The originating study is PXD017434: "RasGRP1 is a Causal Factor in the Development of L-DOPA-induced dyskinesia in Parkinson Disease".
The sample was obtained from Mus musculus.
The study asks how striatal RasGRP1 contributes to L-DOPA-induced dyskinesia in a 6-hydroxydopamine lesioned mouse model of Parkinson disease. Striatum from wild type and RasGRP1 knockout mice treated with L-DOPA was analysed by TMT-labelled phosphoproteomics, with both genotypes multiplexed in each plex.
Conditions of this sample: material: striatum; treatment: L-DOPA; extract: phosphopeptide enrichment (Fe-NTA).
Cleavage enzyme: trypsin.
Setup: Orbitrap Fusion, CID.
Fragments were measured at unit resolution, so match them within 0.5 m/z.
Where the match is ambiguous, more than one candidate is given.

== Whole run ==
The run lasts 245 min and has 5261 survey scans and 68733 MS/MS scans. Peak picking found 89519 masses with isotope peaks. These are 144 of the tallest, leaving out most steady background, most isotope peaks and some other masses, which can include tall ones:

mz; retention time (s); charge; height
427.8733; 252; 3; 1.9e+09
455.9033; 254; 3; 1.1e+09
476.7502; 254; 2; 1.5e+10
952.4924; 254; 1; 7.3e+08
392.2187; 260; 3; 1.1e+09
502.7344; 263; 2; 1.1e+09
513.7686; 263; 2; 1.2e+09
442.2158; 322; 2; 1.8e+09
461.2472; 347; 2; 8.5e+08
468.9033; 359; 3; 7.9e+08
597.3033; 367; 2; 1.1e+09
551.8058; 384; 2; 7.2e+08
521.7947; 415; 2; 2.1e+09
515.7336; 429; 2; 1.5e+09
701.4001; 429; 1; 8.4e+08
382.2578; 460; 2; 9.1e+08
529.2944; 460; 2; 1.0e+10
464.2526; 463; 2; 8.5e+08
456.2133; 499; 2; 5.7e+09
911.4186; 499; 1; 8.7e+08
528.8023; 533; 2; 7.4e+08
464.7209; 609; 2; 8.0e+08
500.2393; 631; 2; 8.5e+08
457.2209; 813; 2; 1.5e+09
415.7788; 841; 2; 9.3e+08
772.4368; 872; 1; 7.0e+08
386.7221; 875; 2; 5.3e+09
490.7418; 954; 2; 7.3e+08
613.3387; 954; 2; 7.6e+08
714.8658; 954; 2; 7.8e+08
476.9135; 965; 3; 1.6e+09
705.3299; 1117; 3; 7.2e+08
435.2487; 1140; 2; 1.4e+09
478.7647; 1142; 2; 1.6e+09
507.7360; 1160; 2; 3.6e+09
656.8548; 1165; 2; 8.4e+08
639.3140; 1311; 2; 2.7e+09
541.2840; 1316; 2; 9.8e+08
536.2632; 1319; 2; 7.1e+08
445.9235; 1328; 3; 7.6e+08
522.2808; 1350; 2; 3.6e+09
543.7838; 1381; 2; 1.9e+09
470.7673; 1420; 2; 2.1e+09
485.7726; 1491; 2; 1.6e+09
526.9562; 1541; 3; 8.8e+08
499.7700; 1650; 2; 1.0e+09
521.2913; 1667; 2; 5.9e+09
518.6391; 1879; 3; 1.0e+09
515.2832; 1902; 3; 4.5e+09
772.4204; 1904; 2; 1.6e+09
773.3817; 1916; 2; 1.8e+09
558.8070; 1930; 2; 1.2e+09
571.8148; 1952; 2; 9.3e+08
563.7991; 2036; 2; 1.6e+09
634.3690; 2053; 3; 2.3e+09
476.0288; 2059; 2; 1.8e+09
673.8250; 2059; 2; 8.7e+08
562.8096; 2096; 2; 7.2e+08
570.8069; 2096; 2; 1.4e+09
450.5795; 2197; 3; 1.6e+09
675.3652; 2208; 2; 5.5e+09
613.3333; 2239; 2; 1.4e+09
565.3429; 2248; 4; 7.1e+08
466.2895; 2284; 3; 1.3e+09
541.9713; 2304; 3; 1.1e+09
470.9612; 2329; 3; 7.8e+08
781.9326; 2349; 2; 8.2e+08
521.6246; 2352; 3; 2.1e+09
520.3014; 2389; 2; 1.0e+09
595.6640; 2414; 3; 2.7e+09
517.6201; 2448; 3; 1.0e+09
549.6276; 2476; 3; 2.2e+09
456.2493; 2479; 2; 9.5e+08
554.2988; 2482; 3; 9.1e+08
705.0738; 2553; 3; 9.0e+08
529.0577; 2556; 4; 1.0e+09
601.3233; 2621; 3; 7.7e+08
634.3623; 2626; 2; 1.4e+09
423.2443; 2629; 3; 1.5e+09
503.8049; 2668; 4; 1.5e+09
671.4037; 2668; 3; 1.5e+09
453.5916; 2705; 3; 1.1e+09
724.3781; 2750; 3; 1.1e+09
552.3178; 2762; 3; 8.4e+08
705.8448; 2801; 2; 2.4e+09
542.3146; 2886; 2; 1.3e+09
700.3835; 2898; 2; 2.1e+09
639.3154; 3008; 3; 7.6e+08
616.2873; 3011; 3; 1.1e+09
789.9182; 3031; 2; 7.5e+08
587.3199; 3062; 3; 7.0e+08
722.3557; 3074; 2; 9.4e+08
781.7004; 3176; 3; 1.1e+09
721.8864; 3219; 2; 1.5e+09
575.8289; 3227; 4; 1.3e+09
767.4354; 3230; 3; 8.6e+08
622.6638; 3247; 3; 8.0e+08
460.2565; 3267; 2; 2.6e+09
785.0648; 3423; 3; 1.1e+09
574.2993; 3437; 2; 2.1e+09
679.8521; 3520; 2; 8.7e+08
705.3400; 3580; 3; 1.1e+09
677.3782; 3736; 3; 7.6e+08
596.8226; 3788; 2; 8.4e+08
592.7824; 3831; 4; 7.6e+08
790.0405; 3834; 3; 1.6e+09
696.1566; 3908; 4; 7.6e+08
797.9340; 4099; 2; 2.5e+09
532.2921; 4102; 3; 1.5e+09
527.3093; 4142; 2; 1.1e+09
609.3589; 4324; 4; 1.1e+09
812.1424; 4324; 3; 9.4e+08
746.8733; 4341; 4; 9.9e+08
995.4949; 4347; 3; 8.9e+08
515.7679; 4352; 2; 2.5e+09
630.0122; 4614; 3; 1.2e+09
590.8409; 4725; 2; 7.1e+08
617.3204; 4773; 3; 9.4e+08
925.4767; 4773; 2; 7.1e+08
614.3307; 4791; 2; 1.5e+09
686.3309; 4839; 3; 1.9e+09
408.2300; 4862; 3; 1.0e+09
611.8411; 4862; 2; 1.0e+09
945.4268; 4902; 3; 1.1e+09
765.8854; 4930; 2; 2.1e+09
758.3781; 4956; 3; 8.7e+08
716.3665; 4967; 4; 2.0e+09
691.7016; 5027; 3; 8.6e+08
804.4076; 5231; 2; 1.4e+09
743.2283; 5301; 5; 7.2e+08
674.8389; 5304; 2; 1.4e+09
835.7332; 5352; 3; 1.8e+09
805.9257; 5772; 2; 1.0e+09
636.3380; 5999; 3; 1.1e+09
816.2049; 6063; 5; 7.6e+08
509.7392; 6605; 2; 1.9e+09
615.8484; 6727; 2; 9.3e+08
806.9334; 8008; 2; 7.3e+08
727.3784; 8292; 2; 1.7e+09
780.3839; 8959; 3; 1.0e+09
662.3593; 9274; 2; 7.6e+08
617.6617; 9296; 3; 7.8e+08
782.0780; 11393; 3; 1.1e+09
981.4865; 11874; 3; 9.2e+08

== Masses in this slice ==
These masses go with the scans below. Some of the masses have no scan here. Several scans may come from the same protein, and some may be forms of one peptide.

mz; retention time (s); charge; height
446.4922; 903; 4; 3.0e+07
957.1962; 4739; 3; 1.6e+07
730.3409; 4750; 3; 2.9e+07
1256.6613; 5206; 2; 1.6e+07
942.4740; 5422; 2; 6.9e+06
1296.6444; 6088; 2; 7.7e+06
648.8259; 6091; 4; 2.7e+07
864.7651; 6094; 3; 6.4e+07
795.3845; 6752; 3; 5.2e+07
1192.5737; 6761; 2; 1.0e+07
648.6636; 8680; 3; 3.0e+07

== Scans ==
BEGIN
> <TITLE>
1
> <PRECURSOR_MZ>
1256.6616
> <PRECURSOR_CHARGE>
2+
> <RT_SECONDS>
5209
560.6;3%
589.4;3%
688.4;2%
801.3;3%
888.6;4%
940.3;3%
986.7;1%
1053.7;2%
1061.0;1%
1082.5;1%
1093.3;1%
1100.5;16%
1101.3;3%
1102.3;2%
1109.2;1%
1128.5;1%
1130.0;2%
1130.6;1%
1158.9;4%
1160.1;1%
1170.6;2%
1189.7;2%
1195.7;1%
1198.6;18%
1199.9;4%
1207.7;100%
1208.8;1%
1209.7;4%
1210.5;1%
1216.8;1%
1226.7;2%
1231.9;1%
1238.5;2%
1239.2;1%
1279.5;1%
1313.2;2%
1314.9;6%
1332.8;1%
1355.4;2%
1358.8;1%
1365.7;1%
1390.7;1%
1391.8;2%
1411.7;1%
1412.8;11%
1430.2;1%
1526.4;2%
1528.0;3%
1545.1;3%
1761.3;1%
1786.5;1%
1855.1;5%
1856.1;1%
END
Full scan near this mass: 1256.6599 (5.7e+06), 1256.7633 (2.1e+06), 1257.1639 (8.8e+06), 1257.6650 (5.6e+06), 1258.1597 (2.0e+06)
Top candidate: (+229.16)-TEEVLSPDGSPSK(+229.16)S(+79.97)PSK(+229.16)
Match probability: 0.75
Also possible: (+229.16)-TEEVLSPDGS(+79.97)PSK(+229.16)SPSK(+229.16) [0.20]; (+229.16)-TEEVLSPDGSPS(+79.97)K(+229.16)SPSK(+229.16) [0.05]
Localization is not certain.
Protein: Gamma-adducin (Add3, Q9QYB5)
Peak assignments (best match): precursor-H3PO4++ at 1207.7, b8 at 1100.5, y9 at 1412.8, y9-H3PO4 at 1314.9, b14-H3PO4 at 1855.1, b6 at 888.6, y3 at 560.6, y10 at 1528.0, b3 at 589.4, b8 iso1 at 1101.3, b5 at 801.3, b10-H2O at 1226.7, y7-H3PO4 at 1170.6, b14-H3PO4 iso1 at 1856.1, y5-H3PO4 at 986.7

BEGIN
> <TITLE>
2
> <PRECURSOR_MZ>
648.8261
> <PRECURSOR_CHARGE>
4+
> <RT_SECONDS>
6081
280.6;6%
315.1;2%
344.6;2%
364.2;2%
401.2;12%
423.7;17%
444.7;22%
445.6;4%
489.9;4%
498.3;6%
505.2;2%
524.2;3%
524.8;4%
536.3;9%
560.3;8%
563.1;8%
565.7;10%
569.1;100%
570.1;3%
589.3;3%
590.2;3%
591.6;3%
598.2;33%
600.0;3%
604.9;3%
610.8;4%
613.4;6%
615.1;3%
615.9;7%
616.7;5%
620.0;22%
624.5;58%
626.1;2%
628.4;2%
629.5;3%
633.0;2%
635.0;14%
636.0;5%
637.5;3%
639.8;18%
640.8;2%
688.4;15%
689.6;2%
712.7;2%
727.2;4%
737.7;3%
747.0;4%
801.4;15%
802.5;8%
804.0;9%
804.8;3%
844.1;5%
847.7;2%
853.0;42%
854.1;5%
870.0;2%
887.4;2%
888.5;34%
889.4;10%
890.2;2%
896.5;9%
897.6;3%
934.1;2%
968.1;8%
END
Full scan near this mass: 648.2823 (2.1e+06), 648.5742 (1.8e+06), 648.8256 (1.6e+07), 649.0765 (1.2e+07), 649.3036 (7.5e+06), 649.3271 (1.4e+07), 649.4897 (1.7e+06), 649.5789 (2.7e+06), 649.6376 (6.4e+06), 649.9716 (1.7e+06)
Top candidate: (+229.16)-TEEVLSPDGS(+79.97)PSK(+229.16)S(+79.97)PSK(+229.16)
Match probability: 0.95
Also possible: -
Protein: Gamma-adducin (Add3, Q9QYB5)
Peak assignments: y11+++ at 569.1, precursor-H3PO4++++ at 624.5, y11++ at 853.0, b6 at 888.5, y12+++ at 598.2, b6++ at 444.7, b5 at 801.4, b4 at 688.4, y7++ at 635.0, b5++ at 401.2, b6 iso1 at 889.4, y11-H3PO4++ at 804.0, y12++ at 896.5, y3 at 560.3, b5 iso1 at 802.5, b14-H3PO4++ at 968.1, y4 at 727.2, y9++ at 747.0, y4-H3PO4 at 629.5, b3 at 589.3, b4 iso1 at 689.6

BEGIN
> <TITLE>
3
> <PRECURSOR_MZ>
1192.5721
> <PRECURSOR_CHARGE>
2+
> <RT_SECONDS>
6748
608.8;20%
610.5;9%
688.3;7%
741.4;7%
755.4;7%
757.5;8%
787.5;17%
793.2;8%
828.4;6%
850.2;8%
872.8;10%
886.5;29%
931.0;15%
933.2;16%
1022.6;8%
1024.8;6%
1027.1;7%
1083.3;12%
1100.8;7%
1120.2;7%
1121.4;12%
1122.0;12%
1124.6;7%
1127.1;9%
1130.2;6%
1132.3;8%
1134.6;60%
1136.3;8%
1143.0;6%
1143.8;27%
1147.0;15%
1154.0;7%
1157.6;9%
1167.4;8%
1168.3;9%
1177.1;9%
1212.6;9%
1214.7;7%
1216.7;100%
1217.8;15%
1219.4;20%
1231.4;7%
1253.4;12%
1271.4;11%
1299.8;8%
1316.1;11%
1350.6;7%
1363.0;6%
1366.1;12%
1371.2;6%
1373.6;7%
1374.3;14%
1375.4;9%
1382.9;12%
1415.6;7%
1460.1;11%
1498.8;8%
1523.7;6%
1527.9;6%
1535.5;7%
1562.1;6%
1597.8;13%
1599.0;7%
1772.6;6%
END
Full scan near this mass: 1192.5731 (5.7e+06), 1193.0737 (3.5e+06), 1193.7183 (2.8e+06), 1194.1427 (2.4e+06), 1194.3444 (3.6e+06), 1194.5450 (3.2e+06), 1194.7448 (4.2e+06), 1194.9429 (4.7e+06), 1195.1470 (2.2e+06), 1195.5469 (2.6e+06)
Top candidate: (+42.01)-SSDTSPAVVTT(+79.97)PPPPSMPHK(+229.16)
Match probability: 0.95
Also possible: -
Protein: Gamma-adducin (Add3, Q9QYB5)
Peak assignments: y9 at 1216.7, b9 at 886.5, precursor-H3PO4++ at 1143.8, b8 at 787.5, y15++ at 933.2, y9 iso1 at 1217.8, y12 at 1597.8, y3 at 610.5, y10-H3PO4 at 1299.8, y7 at 1022.6, y11 at 1498.8, y17++ at 1027.1, b7 at 688.3, y4 at 741.4, y5 at 828.4

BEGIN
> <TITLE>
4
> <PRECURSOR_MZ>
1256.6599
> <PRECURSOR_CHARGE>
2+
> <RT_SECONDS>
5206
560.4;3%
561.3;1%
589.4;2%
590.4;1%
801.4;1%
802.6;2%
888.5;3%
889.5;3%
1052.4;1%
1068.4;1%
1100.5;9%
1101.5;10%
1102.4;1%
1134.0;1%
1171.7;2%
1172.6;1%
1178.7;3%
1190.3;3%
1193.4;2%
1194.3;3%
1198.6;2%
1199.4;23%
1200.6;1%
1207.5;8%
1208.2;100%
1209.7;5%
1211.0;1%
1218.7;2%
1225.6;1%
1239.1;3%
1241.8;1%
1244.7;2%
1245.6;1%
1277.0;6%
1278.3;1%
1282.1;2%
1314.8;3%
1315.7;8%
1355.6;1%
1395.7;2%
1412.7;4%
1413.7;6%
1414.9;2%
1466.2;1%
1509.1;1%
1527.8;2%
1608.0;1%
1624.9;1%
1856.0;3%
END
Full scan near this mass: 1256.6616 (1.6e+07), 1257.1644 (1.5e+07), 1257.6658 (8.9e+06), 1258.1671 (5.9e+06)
Top candidate: (+229.16)-TEEVLSPDGSPSK(+229.16)S(+79.97)PSK(+229.16)
Match probability: 0.60
Also possible: (+229.16)-TEEVLSPDGSPS(+79.97)K(+229.16)SPSK(+229.16) [0.20]
Localization is not certain.
Protein: Gamma-adducin (Add3, Q9QYB5), if the peptide is right
Peak assignments (best match): b8 at 1100.5, y9 at 1412.7, y3 at 560.4, b6 at 888.5, y9-H3PO4 at 1314.8, y9-NH3 at 1395.7, y10 at 1527.8, y6 at 1171.7, y6 iso1 at 1172.6

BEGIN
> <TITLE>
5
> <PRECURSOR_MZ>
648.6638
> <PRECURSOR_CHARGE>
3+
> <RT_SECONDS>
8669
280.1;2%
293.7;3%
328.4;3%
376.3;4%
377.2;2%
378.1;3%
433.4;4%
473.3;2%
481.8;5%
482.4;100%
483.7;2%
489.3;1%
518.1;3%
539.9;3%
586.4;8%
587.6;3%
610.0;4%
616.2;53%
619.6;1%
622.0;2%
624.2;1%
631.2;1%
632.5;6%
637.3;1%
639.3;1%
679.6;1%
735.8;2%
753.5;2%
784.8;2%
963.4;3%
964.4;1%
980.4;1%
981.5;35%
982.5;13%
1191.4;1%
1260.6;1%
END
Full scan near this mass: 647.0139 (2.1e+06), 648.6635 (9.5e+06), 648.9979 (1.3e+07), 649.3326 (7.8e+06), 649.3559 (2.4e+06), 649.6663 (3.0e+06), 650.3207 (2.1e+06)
Top candidate: (+229.16)-SFEDDSAPLS(+79.97)PLK(+229.16)
Match probability: 0.99
Also possible: -
Protein: Gamma-adducin (Add3, Q9QYB5)
Peak assignments: y6++ at 482.4, precursor-H3PO4+++ at 616.2, b7 at 981.5, b7 iso1 at 982.5, y3 at 586.4, y6-H3PO4++ at 433.4, y9-H2O++ at 610.0, y1 at 376.3, y3++ at 293.7, y4-H3PO4++ at 328.4, y3 iso1 at 587.6, b8++ at 539.9, y7++ at 518.1, y4 at 753.5, b10-H3PO4 at 1260.6

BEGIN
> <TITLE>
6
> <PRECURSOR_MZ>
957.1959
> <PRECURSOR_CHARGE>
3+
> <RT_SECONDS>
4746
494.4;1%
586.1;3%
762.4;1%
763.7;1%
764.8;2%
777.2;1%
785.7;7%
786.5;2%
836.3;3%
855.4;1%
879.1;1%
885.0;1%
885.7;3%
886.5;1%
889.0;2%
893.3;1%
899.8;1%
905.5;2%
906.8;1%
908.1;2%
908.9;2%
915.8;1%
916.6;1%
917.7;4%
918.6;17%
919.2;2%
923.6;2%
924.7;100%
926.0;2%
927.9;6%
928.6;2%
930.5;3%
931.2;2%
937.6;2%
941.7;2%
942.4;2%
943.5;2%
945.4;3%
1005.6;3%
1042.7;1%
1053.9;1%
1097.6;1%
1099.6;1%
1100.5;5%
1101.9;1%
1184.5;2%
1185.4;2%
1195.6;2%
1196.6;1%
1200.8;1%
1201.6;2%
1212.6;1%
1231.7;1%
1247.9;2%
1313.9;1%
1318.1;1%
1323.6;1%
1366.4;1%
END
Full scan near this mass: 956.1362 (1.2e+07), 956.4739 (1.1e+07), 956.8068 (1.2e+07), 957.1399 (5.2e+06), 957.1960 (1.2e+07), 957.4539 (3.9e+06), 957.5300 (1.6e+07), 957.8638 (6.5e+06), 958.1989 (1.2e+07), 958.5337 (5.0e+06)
Top candidate: (+229.16)-TEEVLSPDGSPSK(+229.16)S(+79.97)PSK(+229.16)K(+229.16)
Match probability: 0.70
Also possible: (+229.16)-TEEVLSPDGS(+79.97)PSK(+229.16)SPSK(+229.16)K(+229.16) [0.15]; (+229.16)-TEEVLSPDGSPS(+79.97)K(+229.16)SPSK(+229.16)K(+229.16) [0.05]
Localization is not certain.
Protein: Gamma-adducin (Add3, Q9QYB5)
Peak assignments (best match): precursor-H3PO4+++ at 924.7, b14-H3PO4++ at 927.9, b8 at 1100.5, y4 at 917.7, y10++ at 885.7, y12-H3PO4++ at 942.4

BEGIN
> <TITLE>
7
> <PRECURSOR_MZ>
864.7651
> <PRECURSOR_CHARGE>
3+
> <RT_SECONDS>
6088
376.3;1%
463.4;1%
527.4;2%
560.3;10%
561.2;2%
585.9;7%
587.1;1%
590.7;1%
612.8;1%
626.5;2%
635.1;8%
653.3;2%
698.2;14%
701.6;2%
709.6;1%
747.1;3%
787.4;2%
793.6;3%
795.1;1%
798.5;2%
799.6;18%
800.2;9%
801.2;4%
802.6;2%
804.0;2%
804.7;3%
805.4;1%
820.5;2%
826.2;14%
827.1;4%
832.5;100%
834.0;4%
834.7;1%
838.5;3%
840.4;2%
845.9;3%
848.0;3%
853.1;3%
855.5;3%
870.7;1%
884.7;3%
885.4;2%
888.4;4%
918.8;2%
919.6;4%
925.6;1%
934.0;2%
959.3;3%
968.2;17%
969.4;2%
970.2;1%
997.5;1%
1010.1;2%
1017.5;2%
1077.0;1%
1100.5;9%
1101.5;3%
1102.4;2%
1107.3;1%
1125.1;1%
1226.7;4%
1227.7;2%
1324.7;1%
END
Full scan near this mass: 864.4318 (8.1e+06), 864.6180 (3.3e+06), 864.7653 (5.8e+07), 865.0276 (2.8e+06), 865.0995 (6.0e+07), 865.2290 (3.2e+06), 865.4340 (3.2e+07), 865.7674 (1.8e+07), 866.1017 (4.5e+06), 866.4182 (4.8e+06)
The same neutral mass as scan 2, in a different charge state and at about the same time. The peaks in common include scan 2's b6, y3, y9++ and y11++.
Top candidate: (+229.16)-TEEVLSPDGS(+79.97)PSK(+229.16)S(+79.97)PSK(+229.16)
Match probability: 0.85
Also possible: (+229.16)-TEEVLSPDGS(+79.97)PS(+79.97)K(+229.16)SPSK(+229.16) [0.10]; (+229.16)-TEEVLSPDGSPS(+79.97)K(+229.16)S(+79.97)PSK(+229.16) [0.05]
Localization is not certain.
Protein: Gamma-adducin (Add3, Q9QYB5)
Peak assignments (best match): precursor-H3PO4+++ at 832.5, b14-H3PO4++ at 968.2, y9-H3PO4++ at 698.2, y3 at 560.3, b8 at 1100.5, y7-H3PO4++ at 585.9, b10-H3PO4 at 1226.7, b6 at 888.4, y11++ at 853.1, y9++ at 747.1, b8 iso1 at 1101.5, b13-H3PO4++ at 884.7, b10-H3PO4 iso1 at 1227.7

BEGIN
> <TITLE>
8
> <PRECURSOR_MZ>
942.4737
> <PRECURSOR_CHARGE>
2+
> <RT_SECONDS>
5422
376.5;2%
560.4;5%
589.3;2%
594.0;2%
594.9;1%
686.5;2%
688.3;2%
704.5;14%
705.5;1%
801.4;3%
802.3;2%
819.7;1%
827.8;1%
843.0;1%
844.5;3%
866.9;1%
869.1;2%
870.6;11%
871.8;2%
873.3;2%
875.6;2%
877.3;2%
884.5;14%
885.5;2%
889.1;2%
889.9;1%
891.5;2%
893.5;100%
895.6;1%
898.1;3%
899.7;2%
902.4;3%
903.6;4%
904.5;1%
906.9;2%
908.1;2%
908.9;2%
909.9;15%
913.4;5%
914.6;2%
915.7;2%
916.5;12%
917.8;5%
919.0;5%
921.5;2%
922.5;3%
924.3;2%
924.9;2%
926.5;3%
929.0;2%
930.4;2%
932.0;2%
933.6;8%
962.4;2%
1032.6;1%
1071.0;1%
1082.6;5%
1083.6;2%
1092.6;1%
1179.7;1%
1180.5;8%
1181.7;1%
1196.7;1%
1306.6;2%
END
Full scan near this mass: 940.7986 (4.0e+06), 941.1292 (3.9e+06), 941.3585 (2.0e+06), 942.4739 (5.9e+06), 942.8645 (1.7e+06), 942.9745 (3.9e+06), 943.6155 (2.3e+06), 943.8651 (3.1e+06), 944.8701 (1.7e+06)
Compared with scan 2, this peptide measures about 708.34 Da lighter. Recurring here: that scan's b3, b4 and y3.
Top candidate: (+229.16)-TEEVLS(+79.97)PDGSPSK(+229.16)
Match probability: 0.99
Also possible: -
Protein: Gamma-adducin (Add3, Q9QYB5)
Peak assignments: precursor-H3PO4++ at 893.5, y5 at 704.5, y7 at 916.5, b6-H3PO4 at 870.6, precursor-H2O++ at 933.6, b8 at 1180.5, b8-H3PO4 at 1082.6, y3 at 560.4, b3 at 589.3, b4 at 688.3, b8-H3PO4 iso1 at 1083.6, b6-H3PO4 iso1 at 871.8, b8 iso1 at 1181.7, y5 iso1 at 705.5

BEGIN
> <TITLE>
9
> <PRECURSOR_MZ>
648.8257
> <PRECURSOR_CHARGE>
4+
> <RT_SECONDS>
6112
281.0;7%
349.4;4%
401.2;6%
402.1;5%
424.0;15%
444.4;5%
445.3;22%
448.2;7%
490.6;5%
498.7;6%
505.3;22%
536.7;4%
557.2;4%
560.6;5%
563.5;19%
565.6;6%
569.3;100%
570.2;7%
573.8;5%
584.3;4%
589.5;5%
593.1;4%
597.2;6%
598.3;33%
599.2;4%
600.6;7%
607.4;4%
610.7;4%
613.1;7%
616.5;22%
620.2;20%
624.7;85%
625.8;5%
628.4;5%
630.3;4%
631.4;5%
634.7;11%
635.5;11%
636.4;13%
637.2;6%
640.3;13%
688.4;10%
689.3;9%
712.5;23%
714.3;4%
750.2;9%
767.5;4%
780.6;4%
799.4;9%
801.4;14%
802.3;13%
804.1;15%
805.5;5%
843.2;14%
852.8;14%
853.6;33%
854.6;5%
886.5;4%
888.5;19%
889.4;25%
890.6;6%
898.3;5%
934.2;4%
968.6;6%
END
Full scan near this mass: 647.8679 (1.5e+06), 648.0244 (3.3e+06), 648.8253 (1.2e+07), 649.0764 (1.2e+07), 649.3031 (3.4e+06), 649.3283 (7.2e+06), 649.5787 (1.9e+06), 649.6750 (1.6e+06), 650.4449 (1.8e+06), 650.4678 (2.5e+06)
Top candidate: (+229.16)-TEEVLSPDGS(+79.97)PSK(+229.16)S(+79.97)PSK(+229.16)
Match probability: 0.35
Also possible: (+229.16)-TEEVLSPDGSPSK(+229.16)S(+79.97)PS(+79.97)K(+229.16) [0.25]; (+229.16)-TEEVLSPDGS(+79.97)PSK(+229.16)SPS(+79.97)K(+229.16) [0.15]; (+229.16)-TEEVLSPDGSPS(+79.97)K(+229.16)S(+79.97)PSK(+229.16) [0.10]
Localization is not certain.
Protein: Gamma-adducin (Add3, Q9QYB5), if the peptide is right
Peak assignments (best match): y11+++ at 569.3, precursor-H3PO4++++ at 624.7, y12+++ at 598.3, y2-H2O at 445.3, b6 at 888.5, b5 at 801.4, y11++ at 852.8, b4 at 688.4

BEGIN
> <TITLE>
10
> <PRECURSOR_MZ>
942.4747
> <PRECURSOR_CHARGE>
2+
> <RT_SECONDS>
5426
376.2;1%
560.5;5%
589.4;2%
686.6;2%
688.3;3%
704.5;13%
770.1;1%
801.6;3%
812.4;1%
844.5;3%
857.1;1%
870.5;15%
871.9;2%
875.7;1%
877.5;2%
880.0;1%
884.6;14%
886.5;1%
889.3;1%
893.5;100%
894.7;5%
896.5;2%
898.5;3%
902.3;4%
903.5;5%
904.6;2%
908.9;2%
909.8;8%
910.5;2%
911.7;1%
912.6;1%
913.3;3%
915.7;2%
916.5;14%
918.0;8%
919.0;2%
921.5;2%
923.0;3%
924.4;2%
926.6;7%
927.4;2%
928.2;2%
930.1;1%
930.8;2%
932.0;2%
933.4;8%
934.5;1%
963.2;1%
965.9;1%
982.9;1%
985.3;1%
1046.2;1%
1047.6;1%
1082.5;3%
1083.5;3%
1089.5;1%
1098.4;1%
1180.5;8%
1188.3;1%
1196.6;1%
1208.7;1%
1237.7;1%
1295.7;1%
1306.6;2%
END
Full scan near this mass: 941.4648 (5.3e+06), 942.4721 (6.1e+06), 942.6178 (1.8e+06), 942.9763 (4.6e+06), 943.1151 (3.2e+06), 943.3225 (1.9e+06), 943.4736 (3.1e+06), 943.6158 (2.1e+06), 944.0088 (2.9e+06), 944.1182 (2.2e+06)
Same precursor as scan 8 and at about the same time. The peaks in common include scan 8's b3, b4, b8, y3, y5 and y7.
Top candidate: (+229.16)-TEEVLS(+79.97)PDGSPSK(+229.16)
Match probability: 0.99
Also possible: -
Protein: Gamma-adducin (Add3, Q9QYB5)
Peak assignments: precursor-H3PO4++ at 893.5, b6-H3PO4 at 870.5, y7 at 916.5, y5 at 704.5, precursor-H2O++ at 933.4, b8 at 1180.5, y3 at 560.5, b8-H3PO4 at 1082.5, y7-H2O at 898.5, b4 at 688.3, b10-H2O at 1306.6, b3 at 589.4

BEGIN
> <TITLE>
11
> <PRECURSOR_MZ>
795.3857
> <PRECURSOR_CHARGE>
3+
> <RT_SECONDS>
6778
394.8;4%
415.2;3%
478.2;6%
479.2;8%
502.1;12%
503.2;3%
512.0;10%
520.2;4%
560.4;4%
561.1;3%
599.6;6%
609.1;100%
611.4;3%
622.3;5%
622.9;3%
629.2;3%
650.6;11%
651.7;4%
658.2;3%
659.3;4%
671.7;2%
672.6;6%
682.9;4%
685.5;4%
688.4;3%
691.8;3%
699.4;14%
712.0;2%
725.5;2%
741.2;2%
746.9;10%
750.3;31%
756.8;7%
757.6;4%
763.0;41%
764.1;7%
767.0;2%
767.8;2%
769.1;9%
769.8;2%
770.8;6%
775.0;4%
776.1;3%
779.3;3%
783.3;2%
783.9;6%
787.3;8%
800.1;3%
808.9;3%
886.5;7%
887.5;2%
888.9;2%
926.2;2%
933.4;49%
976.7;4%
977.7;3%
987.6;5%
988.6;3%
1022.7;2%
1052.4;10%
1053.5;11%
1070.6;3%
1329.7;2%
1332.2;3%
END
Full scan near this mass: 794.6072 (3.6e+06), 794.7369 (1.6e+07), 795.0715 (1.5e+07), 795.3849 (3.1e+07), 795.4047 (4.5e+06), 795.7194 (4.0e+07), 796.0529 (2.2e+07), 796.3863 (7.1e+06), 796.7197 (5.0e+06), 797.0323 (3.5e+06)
The same neutral mass as scan 3, in a different charge state. The peaks in common include scan 3's b7, b8, b9, y7 and y15++.
Top candidate: (+42.01)-SSDTSPAVVTT(+79.97)PPPPSMPHK(+229.16)
Match probability: 0.95
Also possible: -
Protein: Gamma-adducin (Add3, Q9QYB5)
Peak assignments: y9++ at 609.1, y15++ at 933.4, precursor-H3PO4+++ at 763.0, y11++ at 750.3, y10++ at 699.4, b5-H2O at 502.1, y10-H3PO4++ at 650.6, y7++ at 512.0, b8 at 787.3, b9 at 886.5, b10 at 987.6, y16++ at 976.7, b5 at 520.2, b7 at 688.4, b5-H2O iso1 at 503.2, b10 iso1 at 988.6, b11-H3PO4 at 1070.6, y7 at 1022.7

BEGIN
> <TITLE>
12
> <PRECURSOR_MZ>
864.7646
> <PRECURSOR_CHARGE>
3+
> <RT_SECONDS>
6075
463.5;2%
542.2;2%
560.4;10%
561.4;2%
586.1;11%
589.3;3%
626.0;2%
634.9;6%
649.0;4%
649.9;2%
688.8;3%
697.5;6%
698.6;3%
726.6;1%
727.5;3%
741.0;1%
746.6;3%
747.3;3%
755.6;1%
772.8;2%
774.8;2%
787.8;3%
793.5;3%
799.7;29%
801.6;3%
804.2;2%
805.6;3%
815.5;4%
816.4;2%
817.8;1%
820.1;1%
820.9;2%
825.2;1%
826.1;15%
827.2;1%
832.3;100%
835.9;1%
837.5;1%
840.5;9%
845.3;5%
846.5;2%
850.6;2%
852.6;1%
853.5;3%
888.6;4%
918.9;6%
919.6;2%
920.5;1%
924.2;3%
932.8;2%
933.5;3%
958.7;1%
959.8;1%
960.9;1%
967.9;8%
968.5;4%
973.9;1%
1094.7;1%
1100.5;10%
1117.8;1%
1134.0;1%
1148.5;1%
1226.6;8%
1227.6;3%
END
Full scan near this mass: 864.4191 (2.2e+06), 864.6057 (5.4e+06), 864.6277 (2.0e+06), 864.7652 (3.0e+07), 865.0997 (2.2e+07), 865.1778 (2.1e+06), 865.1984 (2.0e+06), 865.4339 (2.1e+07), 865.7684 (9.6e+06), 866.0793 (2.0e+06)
The same precursor as scan 7 and at about the same time. Recurring here: that scan's b6, b8 and y3.
Top candidate: (+229.16)-TEEVLSPDGS(+79.97)PSK(+229.16)S(+79.97)PSK(+229.16)
Match probability: 0.90
Also possible: -
Protein: Gamma-adducin (Add3, Q9QYB5)
Peak assignments: precursor-H3PO4+++ at 832.3, y7-H3PO4++ at 586.1, y3 at 560.4, b8 at 1100.5, b10-H3PO4 at 1226.6, b14-H3PO4++ at 967.9, y7++ at 634.9, b6 at 888.6, b5 at 801.6, b10-H3PO4 iso1 at 1227.6, b3 at 589.3, b13++ at 933.5, y4 at 727.5

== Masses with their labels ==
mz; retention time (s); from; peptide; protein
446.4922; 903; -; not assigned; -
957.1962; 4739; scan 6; (+229.16)-TEEVLSPDGSPSK(+229.16)S(+79.97)PSK(+229.16)K(+229.16) (site uncertain); Add3
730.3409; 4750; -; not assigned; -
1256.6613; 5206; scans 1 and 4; (+229.16)-TEEVLSPDGSPSK(+229.16)S(+79.97)PSK(+229.16) (site uncertain); Add3
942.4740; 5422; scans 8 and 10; (+229.16)-TEEVLS(+79.97)PDGSPSK(+229.16); Add3
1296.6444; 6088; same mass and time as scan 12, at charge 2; (+229.16)-TEEVLSPDGS(+79.97)PSK(+229.16)S(+79.97)PSK(+229.16); Add3
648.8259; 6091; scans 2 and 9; (+229.16)-TEEVLSPDGS(+79.97)PSK(+229.16)S(+79.97)PSK(+229.16); Add3
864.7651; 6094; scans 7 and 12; (+229.16)-TEEVLSPDGS(+79.97)PSK(+229.16)S(+79.97)PSK(+229.16); Add3
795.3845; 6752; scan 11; (+42.01)-SSDTSPAVVTT(+79.97)PPPPSMPHK(+229.16); Add3
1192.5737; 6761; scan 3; (+42.01)-SSDTSPAVVTT(+79.97)PPPPSMPHK(+229.16); Add3
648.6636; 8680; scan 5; (+229.16)-SFEDDSAPLS(+79.97)PLK(+229.16); Add3

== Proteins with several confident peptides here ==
- Scans 1, 2, 3, 5, 6, 7, 8, 10, 11 and 12: 5 peptides of Gamma-adducin (Add3, Q9QYB5). These scans cover residues 2-21, 414-426 and 668-685 of its 706 residues. Scans 4 and 9 may belong here too.